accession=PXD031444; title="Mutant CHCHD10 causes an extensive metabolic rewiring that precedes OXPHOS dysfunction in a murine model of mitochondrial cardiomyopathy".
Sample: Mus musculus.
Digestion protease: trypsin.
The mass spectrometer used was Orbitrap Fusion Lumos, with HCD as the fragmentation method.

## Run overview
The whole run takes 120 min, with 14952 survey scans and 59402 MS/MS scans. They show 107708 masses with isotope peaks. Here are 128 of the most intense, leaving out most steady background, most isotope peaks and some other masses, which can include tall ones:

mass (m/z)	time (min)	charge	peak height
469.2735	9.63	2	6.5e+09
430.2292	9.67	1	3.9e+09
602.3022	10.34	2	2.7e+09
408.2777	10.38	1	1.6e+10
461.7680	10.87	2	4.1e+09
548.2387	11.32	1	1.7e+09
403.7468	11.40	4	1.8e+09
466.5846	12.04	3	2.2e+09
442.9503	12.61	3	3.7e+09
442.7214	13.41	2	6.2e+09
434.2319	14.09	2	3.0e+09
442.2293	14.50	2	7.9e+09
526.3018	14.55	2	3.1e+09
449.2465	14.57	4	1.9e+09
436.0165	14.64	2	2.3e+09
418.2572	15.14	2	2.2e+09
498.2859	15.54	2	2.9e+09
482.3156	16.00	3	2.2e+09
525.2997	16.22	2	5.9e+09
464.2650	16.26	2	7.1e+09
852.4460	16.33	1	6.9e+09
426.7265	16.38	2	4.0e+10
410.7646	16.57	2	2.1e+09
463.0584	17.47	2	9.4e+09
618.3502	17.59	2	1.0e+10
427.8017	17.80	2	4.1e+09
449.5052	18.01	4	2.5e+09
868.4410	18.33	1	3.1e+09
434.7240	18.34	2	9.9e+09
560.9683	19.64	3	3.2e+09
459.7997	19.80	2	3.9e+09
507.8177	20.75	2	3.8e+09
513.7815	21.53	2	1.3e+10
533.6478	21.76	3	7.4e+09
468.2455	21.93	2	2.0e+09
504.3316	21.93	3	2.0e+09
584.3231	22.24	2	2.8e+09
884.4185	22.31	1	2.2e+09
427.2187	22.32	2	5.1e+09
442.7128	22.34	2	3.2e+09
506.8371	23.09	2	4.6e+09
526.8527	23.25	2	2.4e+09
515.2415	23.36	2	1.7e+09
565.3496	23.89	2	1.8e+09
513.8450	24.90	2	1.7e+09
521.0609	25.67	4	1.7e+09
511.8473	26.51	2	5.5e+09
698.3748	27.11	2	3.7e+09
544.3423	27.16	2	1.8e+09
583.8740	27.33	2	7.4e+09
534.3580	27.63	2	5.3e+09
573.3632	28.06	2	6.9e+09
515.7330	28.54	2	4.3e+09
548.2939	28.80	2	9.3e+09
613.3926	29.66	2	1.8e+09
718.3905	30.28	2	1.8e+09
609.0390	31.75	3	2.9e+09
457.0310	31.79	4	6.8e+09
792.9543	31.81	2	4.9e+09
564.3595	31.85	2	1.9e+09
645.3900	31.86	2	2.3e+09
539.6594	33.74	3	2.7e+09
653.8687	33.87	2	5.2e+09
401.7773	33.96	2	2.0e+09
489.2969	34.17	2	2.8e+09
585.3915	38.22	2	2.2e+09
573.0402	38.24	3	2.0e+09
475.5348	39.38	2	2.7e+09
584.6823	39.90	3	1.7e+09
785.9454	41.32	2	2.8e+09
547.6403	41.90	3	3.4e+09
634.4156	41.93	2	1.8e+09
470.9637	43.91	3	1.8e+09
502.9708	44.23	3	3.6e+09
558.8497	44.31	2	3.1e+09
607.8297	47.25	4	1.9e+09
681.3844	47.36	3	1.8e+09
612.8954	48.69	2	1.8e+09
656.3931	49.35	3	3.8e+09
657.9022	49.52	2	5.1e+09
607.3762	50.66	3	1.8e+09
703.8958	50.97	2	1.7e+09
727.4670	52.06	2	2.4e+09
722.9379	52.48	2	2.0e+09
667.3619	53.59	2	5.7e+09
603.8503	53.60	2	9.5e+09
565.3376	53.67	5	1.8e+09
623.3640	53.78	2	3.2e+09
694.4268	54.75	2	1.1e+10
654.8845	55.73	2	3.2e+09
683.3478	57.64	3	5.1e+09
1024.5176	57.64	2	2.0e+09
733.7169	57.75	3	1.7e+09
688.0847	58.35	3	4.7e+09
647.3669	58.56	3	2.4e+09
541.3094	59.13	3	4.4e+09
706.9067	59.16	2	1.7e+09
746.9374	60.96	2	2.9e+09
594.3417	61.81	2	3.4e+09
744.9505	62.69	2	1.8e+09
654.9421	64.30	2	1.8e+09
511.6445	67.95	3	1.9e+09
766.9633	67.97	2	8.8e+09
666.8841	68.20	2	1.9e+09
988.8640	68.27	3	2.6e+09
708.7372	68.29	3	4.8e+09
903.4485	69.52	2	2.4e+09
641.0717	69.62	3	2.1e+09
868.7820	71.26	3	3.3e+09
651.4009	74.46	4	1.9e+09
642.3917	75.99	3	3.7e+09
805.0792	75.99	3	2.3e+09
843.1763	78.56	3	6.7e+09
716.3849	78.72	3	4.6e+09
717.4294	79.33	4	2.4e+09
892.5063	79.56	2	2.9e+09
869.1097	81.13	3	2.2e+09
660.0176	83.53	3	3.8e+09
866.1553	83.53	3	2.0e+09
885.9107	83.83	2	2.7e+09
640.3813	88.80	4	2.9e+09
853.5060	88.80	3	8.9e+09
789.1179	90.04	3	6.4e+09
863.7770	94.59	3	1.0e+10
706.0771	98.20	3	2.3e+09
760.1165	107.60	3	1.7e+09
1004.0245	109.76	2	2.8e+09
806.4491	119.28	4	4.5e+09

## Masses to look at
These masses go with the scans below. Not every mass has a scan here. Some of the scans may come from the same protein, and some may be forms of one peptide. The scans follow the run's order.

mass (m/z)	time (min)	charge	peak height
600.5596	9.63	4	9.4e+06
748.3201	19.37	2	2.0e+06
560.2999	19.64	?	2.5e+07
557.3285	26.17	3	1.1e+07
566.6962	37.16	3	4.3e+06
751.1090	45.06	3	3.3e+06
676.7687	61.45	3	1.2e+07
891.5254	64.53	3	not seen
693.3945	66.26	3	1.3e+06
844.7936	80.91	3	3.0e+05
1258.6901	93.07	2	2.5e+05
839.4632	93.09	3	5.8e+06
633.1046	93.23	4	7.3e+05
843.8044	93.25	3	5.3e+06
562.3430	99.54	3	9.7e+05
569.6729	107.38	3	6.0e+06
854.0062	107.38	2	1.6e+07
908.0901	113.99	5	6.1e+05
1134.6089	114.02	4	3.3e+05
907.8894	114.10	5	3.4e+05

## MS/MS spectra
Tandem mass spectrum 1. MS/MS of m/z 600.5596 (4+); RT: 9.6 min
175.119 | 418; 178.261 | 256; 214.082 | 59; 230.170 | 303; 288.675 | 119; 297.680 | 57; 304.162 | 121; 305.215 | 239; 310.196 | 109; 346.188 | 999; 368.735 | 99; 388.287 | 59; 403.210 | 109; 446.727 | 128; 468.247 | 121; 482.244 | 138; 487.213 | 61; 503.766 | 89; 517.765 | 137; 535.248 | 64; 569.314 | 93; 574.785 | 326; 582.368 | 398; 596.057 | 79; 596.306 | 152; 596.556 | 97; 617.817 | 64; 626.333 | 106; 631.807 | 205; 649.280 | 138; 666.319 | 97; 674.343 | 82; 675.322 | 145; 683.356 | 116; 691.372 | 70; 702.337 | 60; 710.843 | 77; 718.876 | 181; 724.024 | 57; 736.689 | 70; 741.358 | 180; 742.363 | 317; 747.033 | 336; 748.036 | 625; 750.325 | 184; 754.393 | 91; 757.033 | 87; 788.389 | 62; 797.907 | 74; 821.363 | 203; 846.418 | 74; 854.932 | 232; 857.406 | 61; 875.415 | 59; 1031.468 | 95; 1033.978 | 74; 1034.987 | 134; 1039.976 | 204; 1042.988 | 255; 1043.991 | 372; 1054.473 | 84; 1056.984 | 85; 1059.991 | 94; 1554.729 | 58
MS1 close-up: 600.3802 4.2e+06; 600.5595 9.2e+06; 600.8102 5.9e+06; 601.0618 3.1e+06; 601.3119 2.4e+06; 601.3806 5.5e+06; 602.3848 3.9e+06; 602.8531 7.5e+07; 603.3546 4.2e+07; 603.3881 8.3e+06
Proposed sequence: [+304.2071]-RDDNSAANNSANEK[+304.2071]ER
Match probability: 0.99
Protein: Eukaryotic translation initiation factor 4 gamma 2 (Eif4g2, Q62448)
Explained peaks: 175.119 y(1); 304.162 y(2); 368.735 y(3) 2+; 569.314 y(7) 2+; 626.333 y(8) 2+; 683.356 y(9) 2+; 718.876 y(10) 2+; 754.393 y(11) 2+; 797.907 y(12) 2+; 854.932 y(13) 2+; 288.675 b(2) 2+; 691.372 b(3); 346.188 b(3) 2+; 403.210 b(4) 2+; 446.727 b(5) 2+; 482.244 b(6) 2+; 517.765 b(7) 2+; 574.785 b(8) 2+; 631.807 b(9) 2+; 675.322 b(10) 2+; 710.843 b(11) 2+; 617.817 y(8)-NH3 2+; 846.418 y(13)-NH3 2+; 674.343 b(3)-NH3; 788.389 b(4)-NH3; 875.415 b(5)-NH3; 666.319 b(10)-H2O 2+; 596.057 prec-H2O 4+; 596.306 prec-NH3 4+; 305.215 cleaved tag; 596.556 prec-NH3 4+ isotope

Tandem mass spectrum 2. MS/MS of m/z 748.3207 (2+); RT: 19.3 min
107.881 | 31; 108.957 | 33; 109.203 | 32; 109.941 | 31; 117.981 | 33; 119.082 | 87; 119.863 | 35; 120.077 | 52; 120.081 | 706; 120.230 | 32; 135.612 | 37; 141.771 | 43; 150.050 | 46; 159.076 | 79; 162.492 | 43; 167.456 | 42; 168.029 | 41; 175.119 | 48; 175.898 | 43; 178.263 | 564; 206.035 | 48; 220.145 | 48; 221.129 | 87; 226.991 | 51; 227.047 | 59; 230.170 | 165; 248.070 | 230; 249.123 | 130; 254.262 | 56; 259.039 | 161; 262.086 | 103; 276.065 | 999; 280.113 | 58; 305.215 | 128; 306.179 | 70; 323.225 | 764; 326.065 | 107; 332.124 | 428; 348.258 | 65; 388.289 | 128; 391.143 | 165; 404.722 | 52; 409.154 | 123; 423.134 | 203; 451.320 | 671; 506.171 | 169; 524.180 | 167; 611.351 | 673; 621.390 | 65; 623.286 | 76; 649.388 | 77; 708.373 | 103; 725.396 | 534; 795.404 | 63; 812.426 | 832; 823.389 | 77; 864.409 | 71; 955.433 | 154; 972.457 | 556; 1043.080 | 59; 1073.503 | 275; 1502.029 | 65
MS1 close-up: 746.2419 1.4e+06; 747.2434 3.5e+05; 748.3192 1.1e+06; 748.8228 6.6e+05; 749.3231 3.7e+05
Proposed sequence: DC[+57.0215]FTC[+57.0215]SNC[+57.0215]K[+304.2071]
Match probability: 0.99
Protein: Four and a half LIM domains protein 1 (Fhl1, P97447)
Explained peaks: 451.320 y(1); 611.351 y(2); 725.396 y(3); 812.426 y(4); 972.457 y(5); 1073.503 y(6); 276.065 b(2); 423.134 b(3); 524.180 b(4); 708.373 y(3)-NH3; 795.404 y(4)-NH3; 955.433 y(5)-NH3; 506.171 b(4)-H2O; 248.070 a(2); 221.129 int FT-CO; 249.123 int FT; 262.086 int TC[+57.0215]; 391.143 int C[+57.0215]FT-H2O; 409.154 int C[+57.0215]FT; 120.081 immonium F; 305.215 cleaved tag

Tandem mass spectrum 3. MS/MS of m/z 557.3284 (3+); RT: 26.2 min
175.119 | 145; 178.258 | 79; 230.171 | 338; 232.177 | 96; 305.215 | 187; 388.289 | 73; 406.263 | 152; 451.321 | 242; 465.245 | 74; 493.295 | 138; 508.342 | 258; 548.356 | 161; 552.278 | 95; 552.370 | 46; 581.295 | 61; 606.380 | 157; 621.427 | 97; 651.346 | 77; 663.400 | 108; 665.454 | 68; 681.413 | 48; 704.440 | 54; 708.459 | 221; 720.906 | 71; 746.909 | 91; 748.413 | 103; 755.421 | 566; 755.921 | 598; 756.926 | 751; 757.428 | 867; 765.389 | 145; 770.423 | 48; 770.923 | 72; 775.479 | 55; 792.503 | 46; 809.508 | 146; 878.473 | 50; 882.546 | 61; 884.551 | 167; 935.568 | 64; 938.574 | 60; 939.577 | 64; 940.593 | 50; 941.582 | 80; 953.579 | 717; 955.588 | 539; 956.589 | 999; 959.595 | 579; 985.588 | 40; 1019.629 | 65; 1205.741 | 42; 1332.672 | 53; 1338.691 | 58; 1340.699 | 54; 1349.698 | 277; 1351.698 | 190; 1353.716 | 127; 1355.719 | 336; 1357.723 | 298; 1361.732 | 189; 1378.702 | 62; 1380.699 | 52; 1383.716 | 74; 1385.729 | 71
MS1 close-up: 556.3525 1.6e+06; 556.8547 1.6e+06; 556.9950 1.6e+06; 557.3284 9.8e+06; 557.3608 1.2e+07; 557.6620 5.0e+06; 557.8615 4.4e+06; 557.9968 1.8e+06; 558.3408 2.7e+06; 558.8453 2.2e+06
Proposed sequence: [+304.2071]-C[+57.0215]SVNLANK[+304.2071]R
Match probability: 0.90
Protein: Four and a half LIM domains protein 1 (Fhl1, P97447)
Explained peaks: 175.119 y(1); 792.503 y(4); 1019.629 y(6); 1205.741 y(8); 465.245 b(1); 552.278 b(2); 651.346 b(3); 765.389 b(4); 878.473 b(5); 704.440 y(3)-NH3; 775.479 y(4)-NH3; 305.215 cleaved tag

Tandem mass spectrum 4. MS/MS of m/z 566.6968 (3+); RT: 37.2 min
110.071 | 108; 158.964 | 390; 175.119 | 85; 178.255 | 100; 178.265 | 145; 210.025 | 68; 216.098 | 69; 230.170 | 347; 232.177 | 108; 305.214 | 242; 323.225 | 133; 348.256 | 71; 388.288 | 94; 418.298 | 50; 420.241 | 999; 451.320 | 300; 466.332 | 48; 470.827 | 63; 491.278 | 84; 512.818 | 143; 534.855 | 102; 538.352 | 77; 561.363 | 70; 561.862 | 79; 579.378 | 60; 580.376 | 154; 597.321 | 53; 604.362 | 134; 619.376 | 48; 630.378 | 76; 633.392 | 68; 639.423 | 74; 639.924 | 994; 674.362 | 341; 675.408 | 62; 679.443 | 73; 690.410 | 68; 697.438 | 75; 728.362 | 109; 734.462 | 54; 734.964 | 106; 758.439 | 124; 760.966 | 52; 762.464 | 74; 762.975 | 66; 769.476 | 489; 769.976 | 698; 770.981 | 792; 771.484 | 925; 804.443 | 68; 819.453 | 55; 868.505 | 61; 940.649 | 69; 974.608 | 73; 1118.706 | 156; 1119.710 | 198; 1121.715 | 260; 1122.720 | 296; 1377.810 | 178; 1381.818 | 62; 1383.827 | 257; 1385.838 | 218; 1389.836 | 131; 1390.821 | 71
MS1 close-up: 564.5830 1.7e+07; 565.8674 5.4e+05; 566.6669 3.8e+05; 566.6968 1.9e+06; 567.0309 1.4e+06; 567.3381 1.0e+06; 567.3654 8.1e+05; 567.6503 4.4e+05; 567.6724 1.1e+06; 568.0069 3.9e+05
Proposed sequence: [+304.2071]-DPLQGK[+304.2071]K[+304.2071]
Match probability: 0.85
Protein: Four and a half LIM domains protein 1 (Fhl1, P97447)
Explained peaks: 451.320 y(1); 940.649 y(3); 470.827 y(3) 2+; 534.855 y(4) 2+; 639.924 y(6) 2+; 420.241 b(1); 630.378 b(3); 758.439 b(4); 305.214 cleaved tag

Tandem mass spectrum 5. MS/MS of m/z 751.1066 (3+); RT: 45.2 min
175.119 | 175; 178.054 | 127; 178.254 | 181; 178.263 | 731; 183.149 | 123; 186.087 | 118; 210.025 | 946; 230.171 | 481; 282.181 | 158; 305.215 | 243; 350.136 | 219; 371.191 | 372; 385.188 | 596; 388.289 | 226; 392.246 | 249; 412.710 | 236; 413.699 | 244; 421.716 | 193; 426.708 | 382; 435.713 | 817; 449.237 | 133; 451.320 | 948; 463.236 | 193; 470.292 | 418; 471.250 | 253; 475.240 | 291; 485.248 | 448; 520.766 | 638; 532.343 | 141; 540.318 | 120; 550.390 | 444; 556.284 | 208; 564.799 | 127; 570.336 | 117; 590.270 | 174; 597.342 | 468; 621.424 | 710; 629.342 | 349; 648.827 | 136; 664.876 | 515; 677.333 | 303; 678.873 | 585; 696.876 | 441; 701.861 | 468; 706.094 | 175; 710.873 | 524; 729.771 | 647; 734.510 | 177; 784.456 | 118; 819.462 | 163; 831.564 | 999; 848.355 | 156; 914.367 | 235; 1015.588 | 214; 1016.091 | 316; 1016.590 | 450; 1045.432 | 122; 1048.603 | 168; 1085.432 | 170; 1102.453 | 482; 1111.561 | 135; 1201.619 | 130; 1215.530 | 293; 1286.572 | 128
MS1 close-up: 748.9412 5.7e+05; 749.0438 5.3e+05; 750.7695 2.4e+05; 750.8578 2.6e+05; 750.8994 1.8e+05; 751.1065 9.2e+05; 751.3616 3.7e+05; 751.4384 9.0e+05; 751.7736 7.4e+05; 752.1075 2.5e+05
Proposed sequence: [+304.2071]-SK[+304.2071]DGM[+15.9949]NYPIAVK[+304.2071]
Match probability: 0.99
Protein: L-2-hydroxyglutarate dehydrogenase, mitochondrial (L2hgdh, Q91YP0)
Explained peaks: 451.320 y(1); 550.390 y(2); 621.424 y(3); 734.510 y(4); 831.564 y(5); 392.246 b(1); 470.292 b(3) 2+; 629.342 b(6) 2+; 710.873 b(7) 2+; 701.861 b(7)-H2O 2+; 729.771 prec-CH4SO 3+; 282.181 int PIA; 305.215 cleaved tag

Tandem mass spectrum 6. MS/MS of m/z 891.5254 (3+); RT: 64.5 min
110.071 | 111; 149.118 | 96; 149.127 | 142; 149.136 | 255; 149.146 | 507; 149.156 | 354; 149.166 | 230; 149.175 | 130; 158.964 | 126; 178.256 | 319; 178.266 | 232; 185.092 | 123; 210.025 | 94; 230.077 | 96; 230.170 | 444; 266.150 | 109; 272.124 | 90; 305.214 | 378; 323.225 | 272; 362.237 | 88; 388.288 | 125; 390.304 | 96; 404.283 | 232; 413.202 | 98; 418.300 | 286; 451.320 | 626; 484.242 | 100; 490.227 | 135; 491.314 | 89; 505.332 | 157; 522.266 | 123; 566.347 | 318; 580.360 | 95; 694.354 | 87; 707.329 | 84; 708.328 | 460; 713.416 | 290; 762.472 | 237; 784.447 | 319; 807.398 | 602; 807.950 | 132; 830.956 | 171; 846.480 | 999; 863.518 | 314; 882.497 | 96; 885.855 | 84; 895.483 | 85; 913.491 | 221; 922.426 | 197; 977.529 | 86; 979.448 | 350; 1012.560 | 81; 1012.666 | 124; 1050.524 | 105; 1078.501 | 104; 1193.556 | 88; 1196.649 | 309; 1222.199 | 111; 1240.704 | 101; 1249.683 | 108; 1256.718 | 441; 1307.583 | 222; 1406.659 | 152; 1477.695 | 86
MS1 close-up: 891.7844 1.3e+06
Proposed sequence: [+304.2071]-VIILSLDRSDEDK[+304.2071]EK[+304.2071]
Match probability: 0.90
Protein: Eukaryotic translation initiation factor 4 gamma 2 (Eif4g2, Q62448)
Explained peaks: 451.320 y(1); 580.360 y(2); 1012.666 y(3); 807.950 y(8) 2+; 404.283 b(1); 830.956 b(12) 2+; 913.491 y(10)-NH3 2+; 885.855 prec-NH3 3+; 305.214 cleaved tag

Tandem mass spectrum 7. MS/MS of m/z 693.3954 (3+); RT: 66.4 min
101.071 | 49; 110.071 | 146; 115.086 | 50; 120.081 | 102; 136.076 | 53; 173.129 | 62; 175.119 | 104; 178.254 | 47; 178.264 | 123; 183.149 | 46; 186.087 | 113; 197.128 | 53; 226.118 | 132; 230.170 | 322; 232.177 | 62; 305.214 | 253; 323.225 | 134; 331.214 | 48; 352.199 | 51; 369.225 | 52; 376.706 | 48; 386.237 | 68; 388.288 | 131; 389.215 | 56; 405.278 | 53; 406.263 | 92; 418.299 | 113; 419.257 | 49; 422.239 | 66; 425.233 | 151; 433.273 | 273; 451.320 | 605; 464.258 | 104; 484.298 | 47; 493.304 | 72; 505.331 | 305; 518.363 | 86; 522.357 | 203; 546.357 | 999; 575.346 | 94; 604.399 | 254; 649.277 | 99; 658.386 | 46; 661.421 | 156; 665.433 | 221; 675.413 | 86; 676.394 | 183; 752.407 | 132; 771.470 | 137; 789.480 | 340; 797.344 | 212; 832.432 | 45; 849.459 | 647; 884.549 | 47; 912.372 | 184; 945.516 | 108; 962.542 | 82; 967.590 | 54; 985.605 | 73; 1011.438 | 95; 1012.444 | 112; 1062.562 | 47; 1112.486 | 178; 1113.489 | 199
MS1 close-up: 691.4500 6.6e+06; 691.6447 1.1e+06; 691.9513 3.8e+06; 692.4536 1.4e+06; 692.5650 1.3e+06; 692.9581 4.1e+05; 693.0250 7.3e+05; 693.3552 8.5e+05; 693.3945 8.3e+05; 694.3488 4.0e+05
Proposed sequence: [+304.2071]-LQPQITMIPPSAQPPR
Match probability: 0.99
Protein: Eukaryotic translation initiation factor 4 gamma 2 (Eif4g2, Q62448)
Explained peaks: 175.119 y(1); 369.225 y(3); 752.407 y(7); 376.706 y(7) 2+; 849.459 y(8); 425.233 y(8) 2+; 962.542 y(9); 418.299 b(1); 546.357 b(2); 771.470 b(4); 884.549 b(5); 985.605 b(6); 352.199 y(3)-NH3; 832.432 y(8)-NH3; 945.516 y(9)-NH3; 967.590 b(6)-H2O; 518.363 a(2); 101.071 immonium Q; 305.214 cleaved tag

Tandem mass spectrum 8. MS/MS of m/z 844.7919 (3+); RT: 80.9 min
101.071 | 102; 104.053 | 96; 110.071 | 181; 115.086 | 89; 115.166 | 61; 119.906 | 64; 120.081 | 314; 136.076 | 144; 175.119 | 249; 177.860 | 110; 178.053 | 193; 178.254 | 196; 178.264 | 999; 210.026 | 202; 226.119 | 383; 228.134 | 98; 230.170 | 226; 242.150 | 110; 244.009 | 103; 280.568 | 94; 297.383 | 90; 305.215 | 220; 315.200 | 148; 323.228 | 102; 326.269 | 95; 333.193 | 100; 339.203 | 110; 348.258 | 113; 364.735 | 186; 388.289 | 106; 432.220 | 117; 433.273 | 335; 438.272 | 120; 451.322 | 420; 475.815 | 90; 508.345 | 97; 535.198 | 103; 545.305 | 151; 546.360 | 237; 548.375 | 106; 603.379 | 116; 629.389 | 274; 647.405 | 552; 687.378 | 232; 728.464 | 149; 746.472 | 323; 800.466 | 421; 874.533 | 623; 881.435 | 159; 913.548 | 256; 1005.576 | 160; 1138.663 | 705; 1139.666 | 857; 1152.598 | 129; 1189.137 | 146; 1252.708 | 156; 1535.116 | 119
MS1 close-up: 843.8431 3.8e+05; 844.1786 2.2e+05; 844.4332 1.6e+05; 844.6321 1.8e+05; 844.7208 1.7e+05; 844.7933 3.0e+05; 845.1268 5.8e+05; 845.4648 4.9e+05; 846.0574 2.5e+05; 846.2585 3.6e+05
Proposed sequence: [+304.2071]-QLTVQMM[+15.9949]QNPQILAALQER
Match probability: 0.95
Protein: Nucleosome assembly protein 1-like 1 (Nap1l1, P28656)
Explained peaks: 175.119 y(1); 432.220 y(3); 545.305 y(4); 687.378 y(6); 800.466 y(7); 913.548 y(8); 1138.663 y(10); 1252.708 y(11); 433.273 b(1); 546.360 b(2); 647.405 b(3); 746.472 b(4); 874.533 b(5); 1005.576 b(6); 1152.598 b(7); 629.389 b(3)-H2O; 728.464 b(4)-H2O; 226.119 int PQ; 228.134 int VQ; 242.150 int QI; 339.203 int PQI; 535.198 int QMM[+15.9949]Q; 101.071 immonium Q; 104.053 immonium M; 305.215 cleaved tag; 1139.666 y(10) isotope

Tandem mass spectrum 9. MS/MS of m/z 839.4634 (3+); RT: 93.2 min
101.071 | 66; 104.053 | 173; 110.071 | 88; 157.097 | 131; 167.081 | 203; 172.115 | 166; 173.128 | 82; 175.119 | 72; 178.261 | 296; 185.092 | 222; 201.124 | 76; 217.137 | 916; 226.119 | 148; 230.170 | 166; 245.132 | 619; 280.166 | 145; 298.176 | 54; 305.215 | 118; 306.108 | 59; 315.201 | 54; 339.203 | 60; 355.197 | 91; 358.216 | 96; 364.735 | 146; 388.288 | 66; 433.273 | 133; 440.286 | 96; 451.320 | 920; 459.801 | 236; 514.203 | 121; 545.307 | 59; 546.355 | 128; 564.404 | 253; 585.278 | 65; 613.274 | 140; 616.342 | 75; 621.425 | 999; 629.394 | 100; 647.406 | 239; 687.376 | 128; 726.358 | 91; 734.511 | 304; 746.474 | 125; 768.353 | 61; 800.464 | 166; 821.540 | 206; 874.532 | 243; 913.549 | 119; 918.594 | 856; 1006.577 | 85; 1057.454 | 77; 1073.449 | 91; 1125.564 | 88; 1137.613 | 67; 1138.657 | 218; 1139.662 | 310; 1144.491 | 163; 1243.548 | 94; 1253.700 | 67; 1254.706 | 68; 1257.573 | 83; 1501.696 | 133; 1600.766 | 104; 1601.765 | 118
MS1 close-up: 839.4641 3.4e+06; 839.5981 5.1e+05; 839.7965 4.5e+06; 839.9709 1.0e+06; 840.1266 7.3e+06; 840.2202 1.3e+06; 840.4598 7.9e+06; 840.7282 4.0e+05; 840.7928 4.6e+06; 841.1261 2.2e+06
Relative to scan 8, this peptide measures about 15.99 Da lighter. The peaks in common include that scan's b(4), b(5), y(1), y(4), y(6), y(7), y(8) and y(10).
Proposed sequence: [+304.2071]-QLTVQMMQNPQILAALQER
Match probability: 0.99
Protein: Nucleosome assembly protein 1-like 1 (Nap1l1, P28656)
Explained peaks: 175.119 y(1); 545.307 y(4); 616.342 y(5); 687.376 y(6); 800.464 y(7); 913.549 y(8); 1138.657 y(10); 433.273 b(1); 546.355 b(2); 647.406 b(3); 746.474 b(4); 874.532 b(5); 629.394 b(3)-H2O; 101.071 immonium Q; 104.053 immonium M; 305.215 cleaved tag

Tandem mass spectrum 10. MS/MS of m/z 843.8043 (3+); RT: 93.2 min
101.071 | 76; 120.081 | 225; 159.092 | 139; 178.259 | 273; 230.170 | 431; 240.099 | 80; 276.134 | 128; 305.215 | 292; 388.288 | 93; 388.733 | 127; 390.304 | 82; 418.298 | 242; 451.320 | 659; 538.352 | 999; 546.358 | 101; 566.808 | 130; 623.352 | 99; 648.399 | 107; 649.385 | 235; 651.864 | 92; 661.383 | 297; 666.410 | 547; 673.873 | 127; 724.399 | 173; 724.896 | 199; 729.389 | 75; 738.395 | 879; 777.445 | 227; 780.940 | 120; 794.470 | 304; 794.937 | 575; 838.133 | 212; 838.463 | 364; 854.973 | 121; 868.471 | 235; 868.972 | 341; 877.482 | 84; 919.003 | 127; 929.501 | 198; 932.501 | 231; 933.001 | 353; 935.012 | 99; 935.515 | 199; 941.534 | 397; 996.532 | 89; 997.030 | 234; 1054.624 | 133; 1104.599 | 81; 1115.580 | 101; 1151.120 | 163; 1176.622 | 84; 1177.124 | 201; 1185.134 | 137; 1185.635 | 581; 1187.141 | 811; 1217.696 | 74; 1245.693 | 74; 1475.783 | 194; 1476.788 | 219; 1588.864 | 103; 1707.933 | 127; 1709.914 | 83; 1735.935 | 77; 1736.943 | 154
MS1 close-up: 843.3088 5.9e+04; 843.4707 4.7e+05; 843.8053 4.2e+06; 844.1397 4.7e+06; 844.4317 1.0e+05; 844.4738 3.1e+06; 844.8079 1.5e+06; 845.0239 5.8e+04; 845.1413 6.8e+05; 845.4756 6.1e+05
Proposed sequence: [+304.2071]-LQDREWLTELFQQSK[+304.2071]
Match probability: 0.99
Protein: Eukaryotic translation initiation factor 4 gamma 2 (Eif4g2, Q62448)
Explained peaks: 451.320 y(1); 538.352 y(2); 666.410 y(3); 794.470 y(4); 941.534 y(5); 1054.624 y(6); 935.012 y(12) 2+; 418.298 b(1); 546.358 b(2); 661.383 b(3); 566.808 b(6) 2+; 1245.693 b(7); 623.352 b(7) 2+; 673.873 b(8) 2+; 1475.783 b(9); 738.395 b(9) 2+; 1588.864 b(10); 794.937 b(10) 2+; 1735.935 b(11); 868.471 b(11) 2+; 932.501 b(12) 2+; 996.532 b(13) 2+; 648.399 y(3)-H2O; 649.385 y(3)-NH3; 777.445 y(4)-NH3; 388.733 y(4)-H2O 2+; 929.501 b(5)-NH3; 1115.580 b(6)-NH3; 729.389 b(9)-H2O 2+; 390.304 a(1); 1217.696 a(7); 1707.933 a(11); 838.133 prec-NH3 3+; 276.134 int FQ; 101.071 immonium Q; 120.081 immonium F; 159.092 immonium W; 305.215 cleaved tag; 838.463 prec-NH3 3+ isotope; 868.972 b(11) 2+ isotope; 933.001 b(12) 2+ isotope; 935.515 y(12) 2+ isotope; 1476.788 b(9) isotope; 1736.943 b(11) isotope

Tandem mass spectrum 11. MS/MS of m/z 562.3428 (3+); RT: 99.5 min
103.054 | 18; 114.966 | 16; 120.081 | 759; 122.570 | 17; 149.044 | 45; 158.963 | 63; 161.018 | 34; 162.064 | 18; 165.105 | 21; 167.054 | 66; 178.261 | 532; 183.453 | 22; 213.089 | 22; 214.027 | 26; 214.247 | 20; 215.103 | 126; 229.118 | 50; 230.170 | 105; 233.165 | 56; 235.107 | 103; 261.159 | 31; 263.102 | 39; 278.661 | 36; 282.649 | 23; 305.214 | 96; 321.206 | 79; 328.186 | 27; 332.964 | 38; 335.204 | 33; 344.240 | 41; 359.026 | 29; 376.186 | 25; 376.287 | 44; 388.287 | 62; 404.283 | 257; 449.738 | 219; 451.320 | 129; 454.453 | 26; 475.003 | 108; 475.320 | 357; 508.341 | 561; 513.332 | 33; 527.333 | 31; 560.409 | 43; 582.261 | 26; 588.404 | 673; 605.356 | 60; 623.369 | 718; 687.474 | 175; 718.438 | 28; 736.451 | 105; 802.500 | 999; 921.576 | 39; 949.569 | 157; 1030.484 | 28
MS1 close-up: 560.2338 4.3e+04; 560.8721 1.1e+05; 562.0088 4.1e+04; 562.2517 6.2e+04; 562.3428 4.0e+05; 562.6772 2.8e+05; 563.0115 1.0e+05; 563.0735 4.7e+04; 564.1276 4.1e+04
Proposed sequence: [+304.2071]-VALVDFLDGK[+304.2071]
Match probability: 0.99
Protein: Superkiller complex protein 3 (Skic3, F8VPK0)
Explained peaks: 451.320 y(1); 508.341 y(2); 623.369 y(3); 736.451 y(4); 404.283 b(1); 475.320 b(2); 588.404 b(3); 687.474 b(4); 802.500 b(5); 949.569 b(6); 605.356 y(3)-H2O; 718.438 y(4)-H2O; 376.287 a(1); 560.409 a(3); 921.576 a(6); 215.103 int VD; 229.118 int LD; 233.165 int FL-CO; 235.107 int DF-CO; 261.159 int FL; 263.102 int DF; 328.186 int LVD; 376.186 int DFL; 120.081 immonium F; 305.214 cleaved tag

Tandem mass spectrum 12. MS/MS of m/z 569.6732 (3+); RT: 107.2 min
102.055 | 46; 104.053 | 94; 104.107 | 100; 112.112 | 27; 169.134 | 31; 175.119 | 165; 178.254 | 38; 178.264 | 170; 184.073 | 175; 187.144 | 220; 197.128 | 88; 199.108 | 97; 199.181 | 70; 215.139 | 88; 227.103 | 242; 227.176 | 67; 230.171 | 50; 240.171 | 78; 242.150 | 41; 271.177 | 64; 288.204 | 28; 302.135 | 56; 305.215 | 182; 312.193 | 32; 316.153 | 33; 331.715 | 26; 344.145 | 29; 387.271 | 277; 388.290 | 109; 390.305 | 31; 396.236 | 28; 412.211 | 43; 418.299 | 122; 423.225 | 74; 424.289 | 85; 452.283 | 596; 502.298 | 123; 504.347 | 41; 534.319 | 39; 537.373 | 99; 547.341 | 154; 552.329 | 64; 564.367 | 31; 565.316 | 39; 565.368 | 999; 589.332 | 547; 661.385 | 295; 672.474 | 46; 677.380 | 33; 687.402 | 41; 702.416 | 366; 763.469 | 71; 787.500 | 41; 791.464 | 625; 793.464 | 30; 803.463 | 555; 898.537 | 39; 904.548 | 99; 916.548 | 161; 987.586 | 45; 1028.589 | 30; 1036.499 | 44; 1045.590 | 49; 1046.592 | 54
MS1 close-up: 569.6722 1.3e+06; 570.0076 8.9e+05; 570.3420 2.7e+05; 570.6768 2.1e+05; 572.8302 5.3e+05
Proposed sequence: [+304.2071]-FIPEITISDVLR
Match probability: 0.99
Protein: L-2-hydroxyglutarate dehydrogenase, mitochondrial (L2hgdh, Q91YP0)
Explained peaks: 175.119 y(1); 288.204 y(2); 387.271 y(3); 502.298 y(4); 589.332 y(5); 702.416 y(6); 803.463 y(7); 916.548 y(8); 1045.590 y(9); 452.283 b(1); 565.368 b(2); 791.464 b(4); 904.548 b(5); 271.177 y(2)-NH3; 898.537 y(8)-H2O; 987.586 b(6)-H2O; 424.289 a(1); 537.373 a(2); 763.469 a(4); 187.144 int IT-CO; 197.128 int IT-H2O; 199.108 int PE-CO; 215.139 int IT; 227.103 int PE; 302.135 int SDV; 316.153 int ISD; 102.055 immonium E; 305.215 cleaved tag; 1046.592 y(9) isotope

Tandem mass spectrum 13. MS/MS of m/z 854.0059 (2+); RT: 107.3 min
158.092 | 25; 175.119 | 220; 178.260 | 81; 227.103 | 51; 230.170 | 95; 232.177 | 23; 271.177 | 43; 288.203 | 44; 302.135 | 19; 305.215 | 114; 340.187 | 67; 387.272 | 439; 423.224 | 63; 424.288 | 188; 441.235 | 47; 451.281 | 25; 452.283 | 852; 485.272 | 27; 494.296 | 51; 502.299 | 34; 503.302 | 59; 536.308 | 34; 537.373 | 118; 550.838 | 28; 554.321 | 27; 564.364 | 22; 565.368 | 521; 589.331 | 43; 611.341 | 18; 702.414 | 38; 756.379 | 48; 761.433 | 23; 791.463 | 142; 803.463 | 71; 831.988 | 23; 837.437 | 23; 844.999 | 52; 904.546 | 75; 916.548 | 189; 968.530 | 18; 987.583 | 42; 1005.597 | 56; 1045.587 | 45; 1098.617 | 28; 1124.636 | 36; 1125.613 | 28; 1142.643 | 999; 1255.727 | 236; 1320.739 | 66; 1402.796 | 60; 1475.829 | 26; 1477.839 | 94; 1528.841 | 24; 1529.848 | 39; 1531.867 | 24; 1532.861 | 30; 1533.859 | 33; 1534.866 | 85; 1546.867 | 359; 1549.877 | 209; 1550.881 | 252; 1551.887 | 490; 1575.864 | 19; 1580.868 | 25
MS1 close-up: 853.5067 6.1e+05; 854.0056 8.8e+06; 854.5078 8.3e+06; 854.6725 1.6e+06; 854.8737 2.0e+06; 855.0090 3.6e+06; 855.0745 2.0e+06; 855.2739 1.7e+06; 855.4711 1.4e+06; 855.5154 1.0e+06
The same neutral mass as scan 12, in a different charge state and at about the same time. Recurring here: that scan's y(2), y(3), y(4), y(5), y(6), y(7), y(8) and y(9).
Proposed sequence: [+304.2071]-FIPEITISDVLR
Match probability: 0.99
Protein: L-2-hydroxyglutarate dehydrogenase, mitochondrial (L2hgdh, Q91YP0)
Explained peaks: 175.119 y(1); 288.203 y(2); 387.272 y(3); 502.299 y(4); 589.331 y(5); 702.414 y(6); 803.463 y(7); 916.548 y(8); 1045.587 y(9); 1142.643 y(10); 1255.727 y(11); 452.283 b(1); 565.368 b(2); 791.463 b(4); 904.546 b(5); 1005.597 b(6); 1320.739 b(9); 158.092 y(1)-NH3; 271.177 y(2)-NH3; 485.272 y(4)-NH3; 1124.636 y(10)-H2O; 1125.613 y(10)-NH3; 987.583 b(6)-H2O; 424.288 a(1); 537.373 a(2); 844.999 prec-H2O 2+; 227.103 int PE; 302.135 int SDV; 340.187 int IPE; 441.235 int PEIT; 554.321 int PEITI; 305.215 cleaved tag

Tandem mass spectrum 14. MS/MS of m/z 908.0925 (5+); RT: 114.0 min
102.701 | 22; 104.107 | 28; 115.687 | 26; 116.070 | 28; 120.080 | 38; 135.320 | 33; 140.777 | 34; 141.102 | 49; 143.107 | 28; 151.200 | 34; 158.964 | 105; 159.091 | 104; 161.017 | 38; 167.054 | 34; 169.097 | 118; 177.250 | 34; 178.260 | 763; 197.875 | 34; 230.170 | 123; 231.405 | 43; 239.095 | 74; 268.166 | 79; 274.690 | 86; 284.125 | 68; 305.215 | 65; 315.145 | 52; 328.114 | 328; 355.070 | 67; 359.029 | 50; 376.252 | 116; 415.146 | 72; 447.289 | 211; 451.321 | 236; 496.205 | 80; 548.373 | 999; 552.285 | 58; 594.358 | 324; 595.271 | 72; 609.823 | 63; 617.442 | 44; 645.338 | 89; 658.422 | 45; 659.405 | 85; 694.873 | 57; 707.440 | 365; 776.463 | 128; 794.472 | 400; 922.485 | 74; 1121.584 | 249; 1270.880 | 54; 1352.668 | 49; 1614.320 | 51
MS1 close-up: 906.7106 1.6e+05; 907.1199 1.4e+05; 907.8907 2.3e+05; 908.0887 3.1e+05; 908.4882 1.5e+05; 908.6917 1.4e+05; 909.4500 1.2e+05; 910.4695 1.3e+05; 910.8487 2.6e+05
Proposed sequence: [+304.2071]-AAFLSPDDPAVWAGLMAAC[+57.0215]HADDK[+304.2071]LALLNNTQPK[+304.2071] selected as M+2
Match probability: 0.55
Protein: Superkiller complex protein 3 (Skic3, F8VPK0), if the peptide is right
Explained peaks: 451.321 y(1); 548.373 y(2); 274.690 y(2) 2+; 376.252 b(1); 447.289 b(2); 594.358 b(3); 707.440 b(4); 794.472 b(5); 1121.584 b(8); 658.422 y(3)-H2O; 659.405 y(3)-NH3; 776.463 b(5)-H2O; 141.102 int PA-CO; 169.097 int PA; 268.166 int PAV; 284.125 int DPA; 315.145 int WAG; 328.114 int PDD; 415.146 int SPDD; 496.205 int PDDPA; 595.271 int PDDPAV; 120.080 immonium F; 159.091 immonium W; 305.215 cleaved tag

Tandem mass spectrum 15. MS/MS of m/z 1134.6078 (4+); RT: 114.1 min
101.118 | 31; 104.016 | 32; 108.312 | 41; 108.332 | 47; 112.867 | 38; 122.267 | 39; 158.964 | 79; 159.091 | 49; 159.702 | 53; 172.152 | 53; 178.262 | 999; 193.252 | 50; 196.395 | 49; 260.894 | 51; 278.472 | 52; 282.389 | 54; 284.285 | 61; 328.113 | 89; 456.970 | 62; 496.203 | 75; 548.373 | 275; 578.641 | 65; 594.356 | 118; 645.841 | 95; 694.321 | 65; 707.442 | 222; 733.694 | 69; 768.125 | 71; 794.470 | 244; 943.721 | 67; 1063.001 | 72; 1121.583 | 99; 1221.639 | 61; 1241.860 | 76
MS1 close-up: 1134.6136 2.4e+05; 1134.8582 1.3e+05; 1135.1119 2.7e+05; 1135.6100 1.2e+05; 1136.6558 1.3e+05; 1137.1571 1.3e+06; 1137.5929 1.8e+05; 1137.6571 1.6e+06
Proposed sequence: [+304.2071]-AAFLSPDDPAVWAGLMAAC[+57.0215]HADDK[+304.2071]LALLNNTQPK[+304.2071] selected as M+1
Match probability: 0.50
Also possible: [+304.2071]-AAFLSPDDPAVWAGLMAAC[+57.0215]HADDK[+304.2071]LALLNN[+0.9840]TQPK[+304.2071] (confidence 0.05)
Deamidation and a 13C precursor both add about 1 Da.
Protein: Superkiller complex protein 3 (Skic3, F8VPK0), if the peptide is right
Explained peaks (top candidate): 548.373 y(2); 594.356 b(3); 707.442 b(4); 794.470 b(5); 1121.583 b(8); 328.113 int PDD; 496.203 int PDDPA; 159.091 immonium W

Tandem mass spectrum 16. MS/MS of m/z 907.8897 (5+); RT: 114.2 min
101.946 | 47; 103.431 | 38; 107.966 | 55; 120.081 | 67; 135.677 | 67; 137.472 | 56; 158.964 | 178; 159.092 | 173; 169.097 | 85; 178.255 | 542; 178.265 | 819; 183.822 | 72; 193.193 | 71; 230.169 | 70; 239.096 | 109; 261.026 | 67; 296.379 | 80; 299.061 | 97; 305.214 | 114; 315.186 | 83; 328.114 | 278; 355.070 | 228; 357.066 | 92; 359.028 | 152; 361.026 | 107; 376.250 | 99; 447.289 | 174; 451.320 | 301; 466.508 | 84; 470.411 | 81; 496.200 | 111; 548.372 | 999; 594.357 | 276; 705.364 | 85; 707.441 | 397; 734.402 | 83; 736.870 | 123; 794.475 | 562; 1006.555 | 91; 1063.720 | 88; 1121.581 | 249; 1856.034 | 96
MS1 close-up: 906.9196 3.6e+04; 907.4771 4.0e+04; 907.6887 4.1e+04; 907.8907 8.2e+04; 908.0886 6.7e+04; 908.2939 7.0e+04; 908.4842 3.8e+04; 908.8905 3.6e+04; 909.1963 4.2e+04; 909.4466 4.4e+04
Proposed sequence: [+304.2071]-AAFLSPDDPAVWAGLMAAC[+57.0215]HADDK[+304.2071]LALLNNTQPK[+304.2071] selected as M+1
Match probability: 0.85
Protein: Superkiller complex protein 3 (Skic3, F8VPK0)
Explained peaks: 451.320 y(1); 548.372 y(2); 376.250 b(1); 447.289 b(2); 594.357 b(3); 707.441 b(4); 794.475 b(5); 1006.555 b(7); 1121.581 b(8); 169.097 int PA; 328.114 int PDD; 496.200 int PDDPA; 734.402 int ADDK[+304.2071]; 120.081 immonium F; 159.092 immonium W; 305.214 cleaved tag

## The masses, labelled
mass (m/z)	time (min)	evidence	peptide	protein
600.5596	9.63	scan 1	[+304.2071]-RDDNSAANNSANEK[+304.2071]ER	Eif4g2
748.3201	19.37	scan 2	DC[+57.0215]FTC[+57.0215]SNC[+57.0215]K[+304.2071]	Fhl1
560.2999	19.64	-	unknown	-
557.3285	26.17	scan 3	[+304.2071]-C[+57.0215]SVNLANK[+304.2071]R	Fhl1
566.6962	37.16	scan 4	[+304.2071]-DPLQGK[+304.2071]K[+304.2071]	Fhl1
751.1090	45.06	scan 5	[+304.2071]-SK[+304.2071]DGM[+15.9949]NYPIAVK[+304.2071]	L2hgdh
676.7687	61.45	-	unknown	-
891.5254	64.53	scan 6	[+304.2071]-VIILSLDRSDEDK[+304.2071]EK[+304.2071]	Eif4g2
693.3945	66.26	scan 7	[+304.2071]-LQPQITMIPPSAQPPR	Eif4g2
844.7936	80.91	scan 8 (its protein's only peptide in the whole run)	[+304.2071]-QLTVQMM[+15.9949]QNPQILAALQER	Nap1l1 (rests on one peptide)
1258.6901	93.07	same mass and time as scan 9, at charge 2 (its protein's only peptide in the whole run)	[+304.2071]-QLTVQMMQNPQILAALQER	Nap1l1 (rests on one peptide)
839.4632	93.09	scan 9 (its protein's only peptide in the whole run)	[+304.2071]-QLTVQMMQNPQILAALQER	Nap1l1 (rests on one peptide)
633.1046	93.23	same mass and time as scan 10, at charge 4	[+304.2071]-LQDREWLTELFQQSK[+304.2071]	Eif4g2
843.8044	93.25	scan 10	[+304.2071]-LQDREWLTELFQQSK[+304.2071]	Eif4g2
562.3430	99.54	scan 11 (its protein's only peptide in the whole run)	[+304.2071]-VALVDFLDGK[+304.2071]	Skic3 (rests on one peptide)
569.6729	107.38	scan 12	[+304.2071]-FIPEITISDVLR	L2hgdh
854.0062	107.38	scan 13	[+304.2071]-FIPEITISDVLR	L2hgdh
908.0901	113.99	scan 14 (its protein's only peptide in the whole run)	[+304.2071]-AAFLSPDDPAVWAGLMAAC[+57.0215]HADDK[+304.2071]LALLNNTQPK[+304.2071] selected as M+2 (uncertain)	Skic3, if the peptide is right (rests on one peptide)
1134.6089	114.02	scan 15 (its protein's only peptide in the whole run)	[+304.2071]-AAFLSPDDPAVWAGLMAAC[+57.0215]HADDK[+304.2071]LALLNNTQPK[+304.2071] selected as M+1 (only a guess)	Skic3, if the peptide is right (rests on one peptide)
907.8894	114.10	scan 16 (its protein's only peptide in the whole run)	[+304.2071]-AAFLSPDDPAVWAGLMAAC[+57.0215]HADDK[+304.2071]LALLNNTQPK[+304.2071] selected as M+1	Skic3 (rests on one peptide)

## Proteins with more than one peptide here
- Scans 1, 6, 7 and 10: 4 peptides of Eukaryotic translation initiation factor 4 gamma 2 (Eif4g2, Q62448). These scans cover residues 58-73, 489-504, 584-598 and 683-697 of its 906 residues.
- Scans 2, 3 and 4: 3 peptides of Four and a half LIM domains protein 1 (Fhl1, P97447). These scans cover residues 12-18, 125-133 and 255-263 of its 280 residues.
- Scans 5, 12 and 13: 2 peptides of L-2-hydroxyglutarate dehydrogenase, mitochondrial (L2hgdh, Q91YP0). These scans cover residues 233-244 and 389-400 of its 464 residues.
- Scans 11 and 16: 2 peptides of Superkiller complex protein 3 (Skic3, F8VPK0). These scans cover residues 682-691 and 1261-1294 of its 1563 residues. Scans 14 and 15 may belong here too.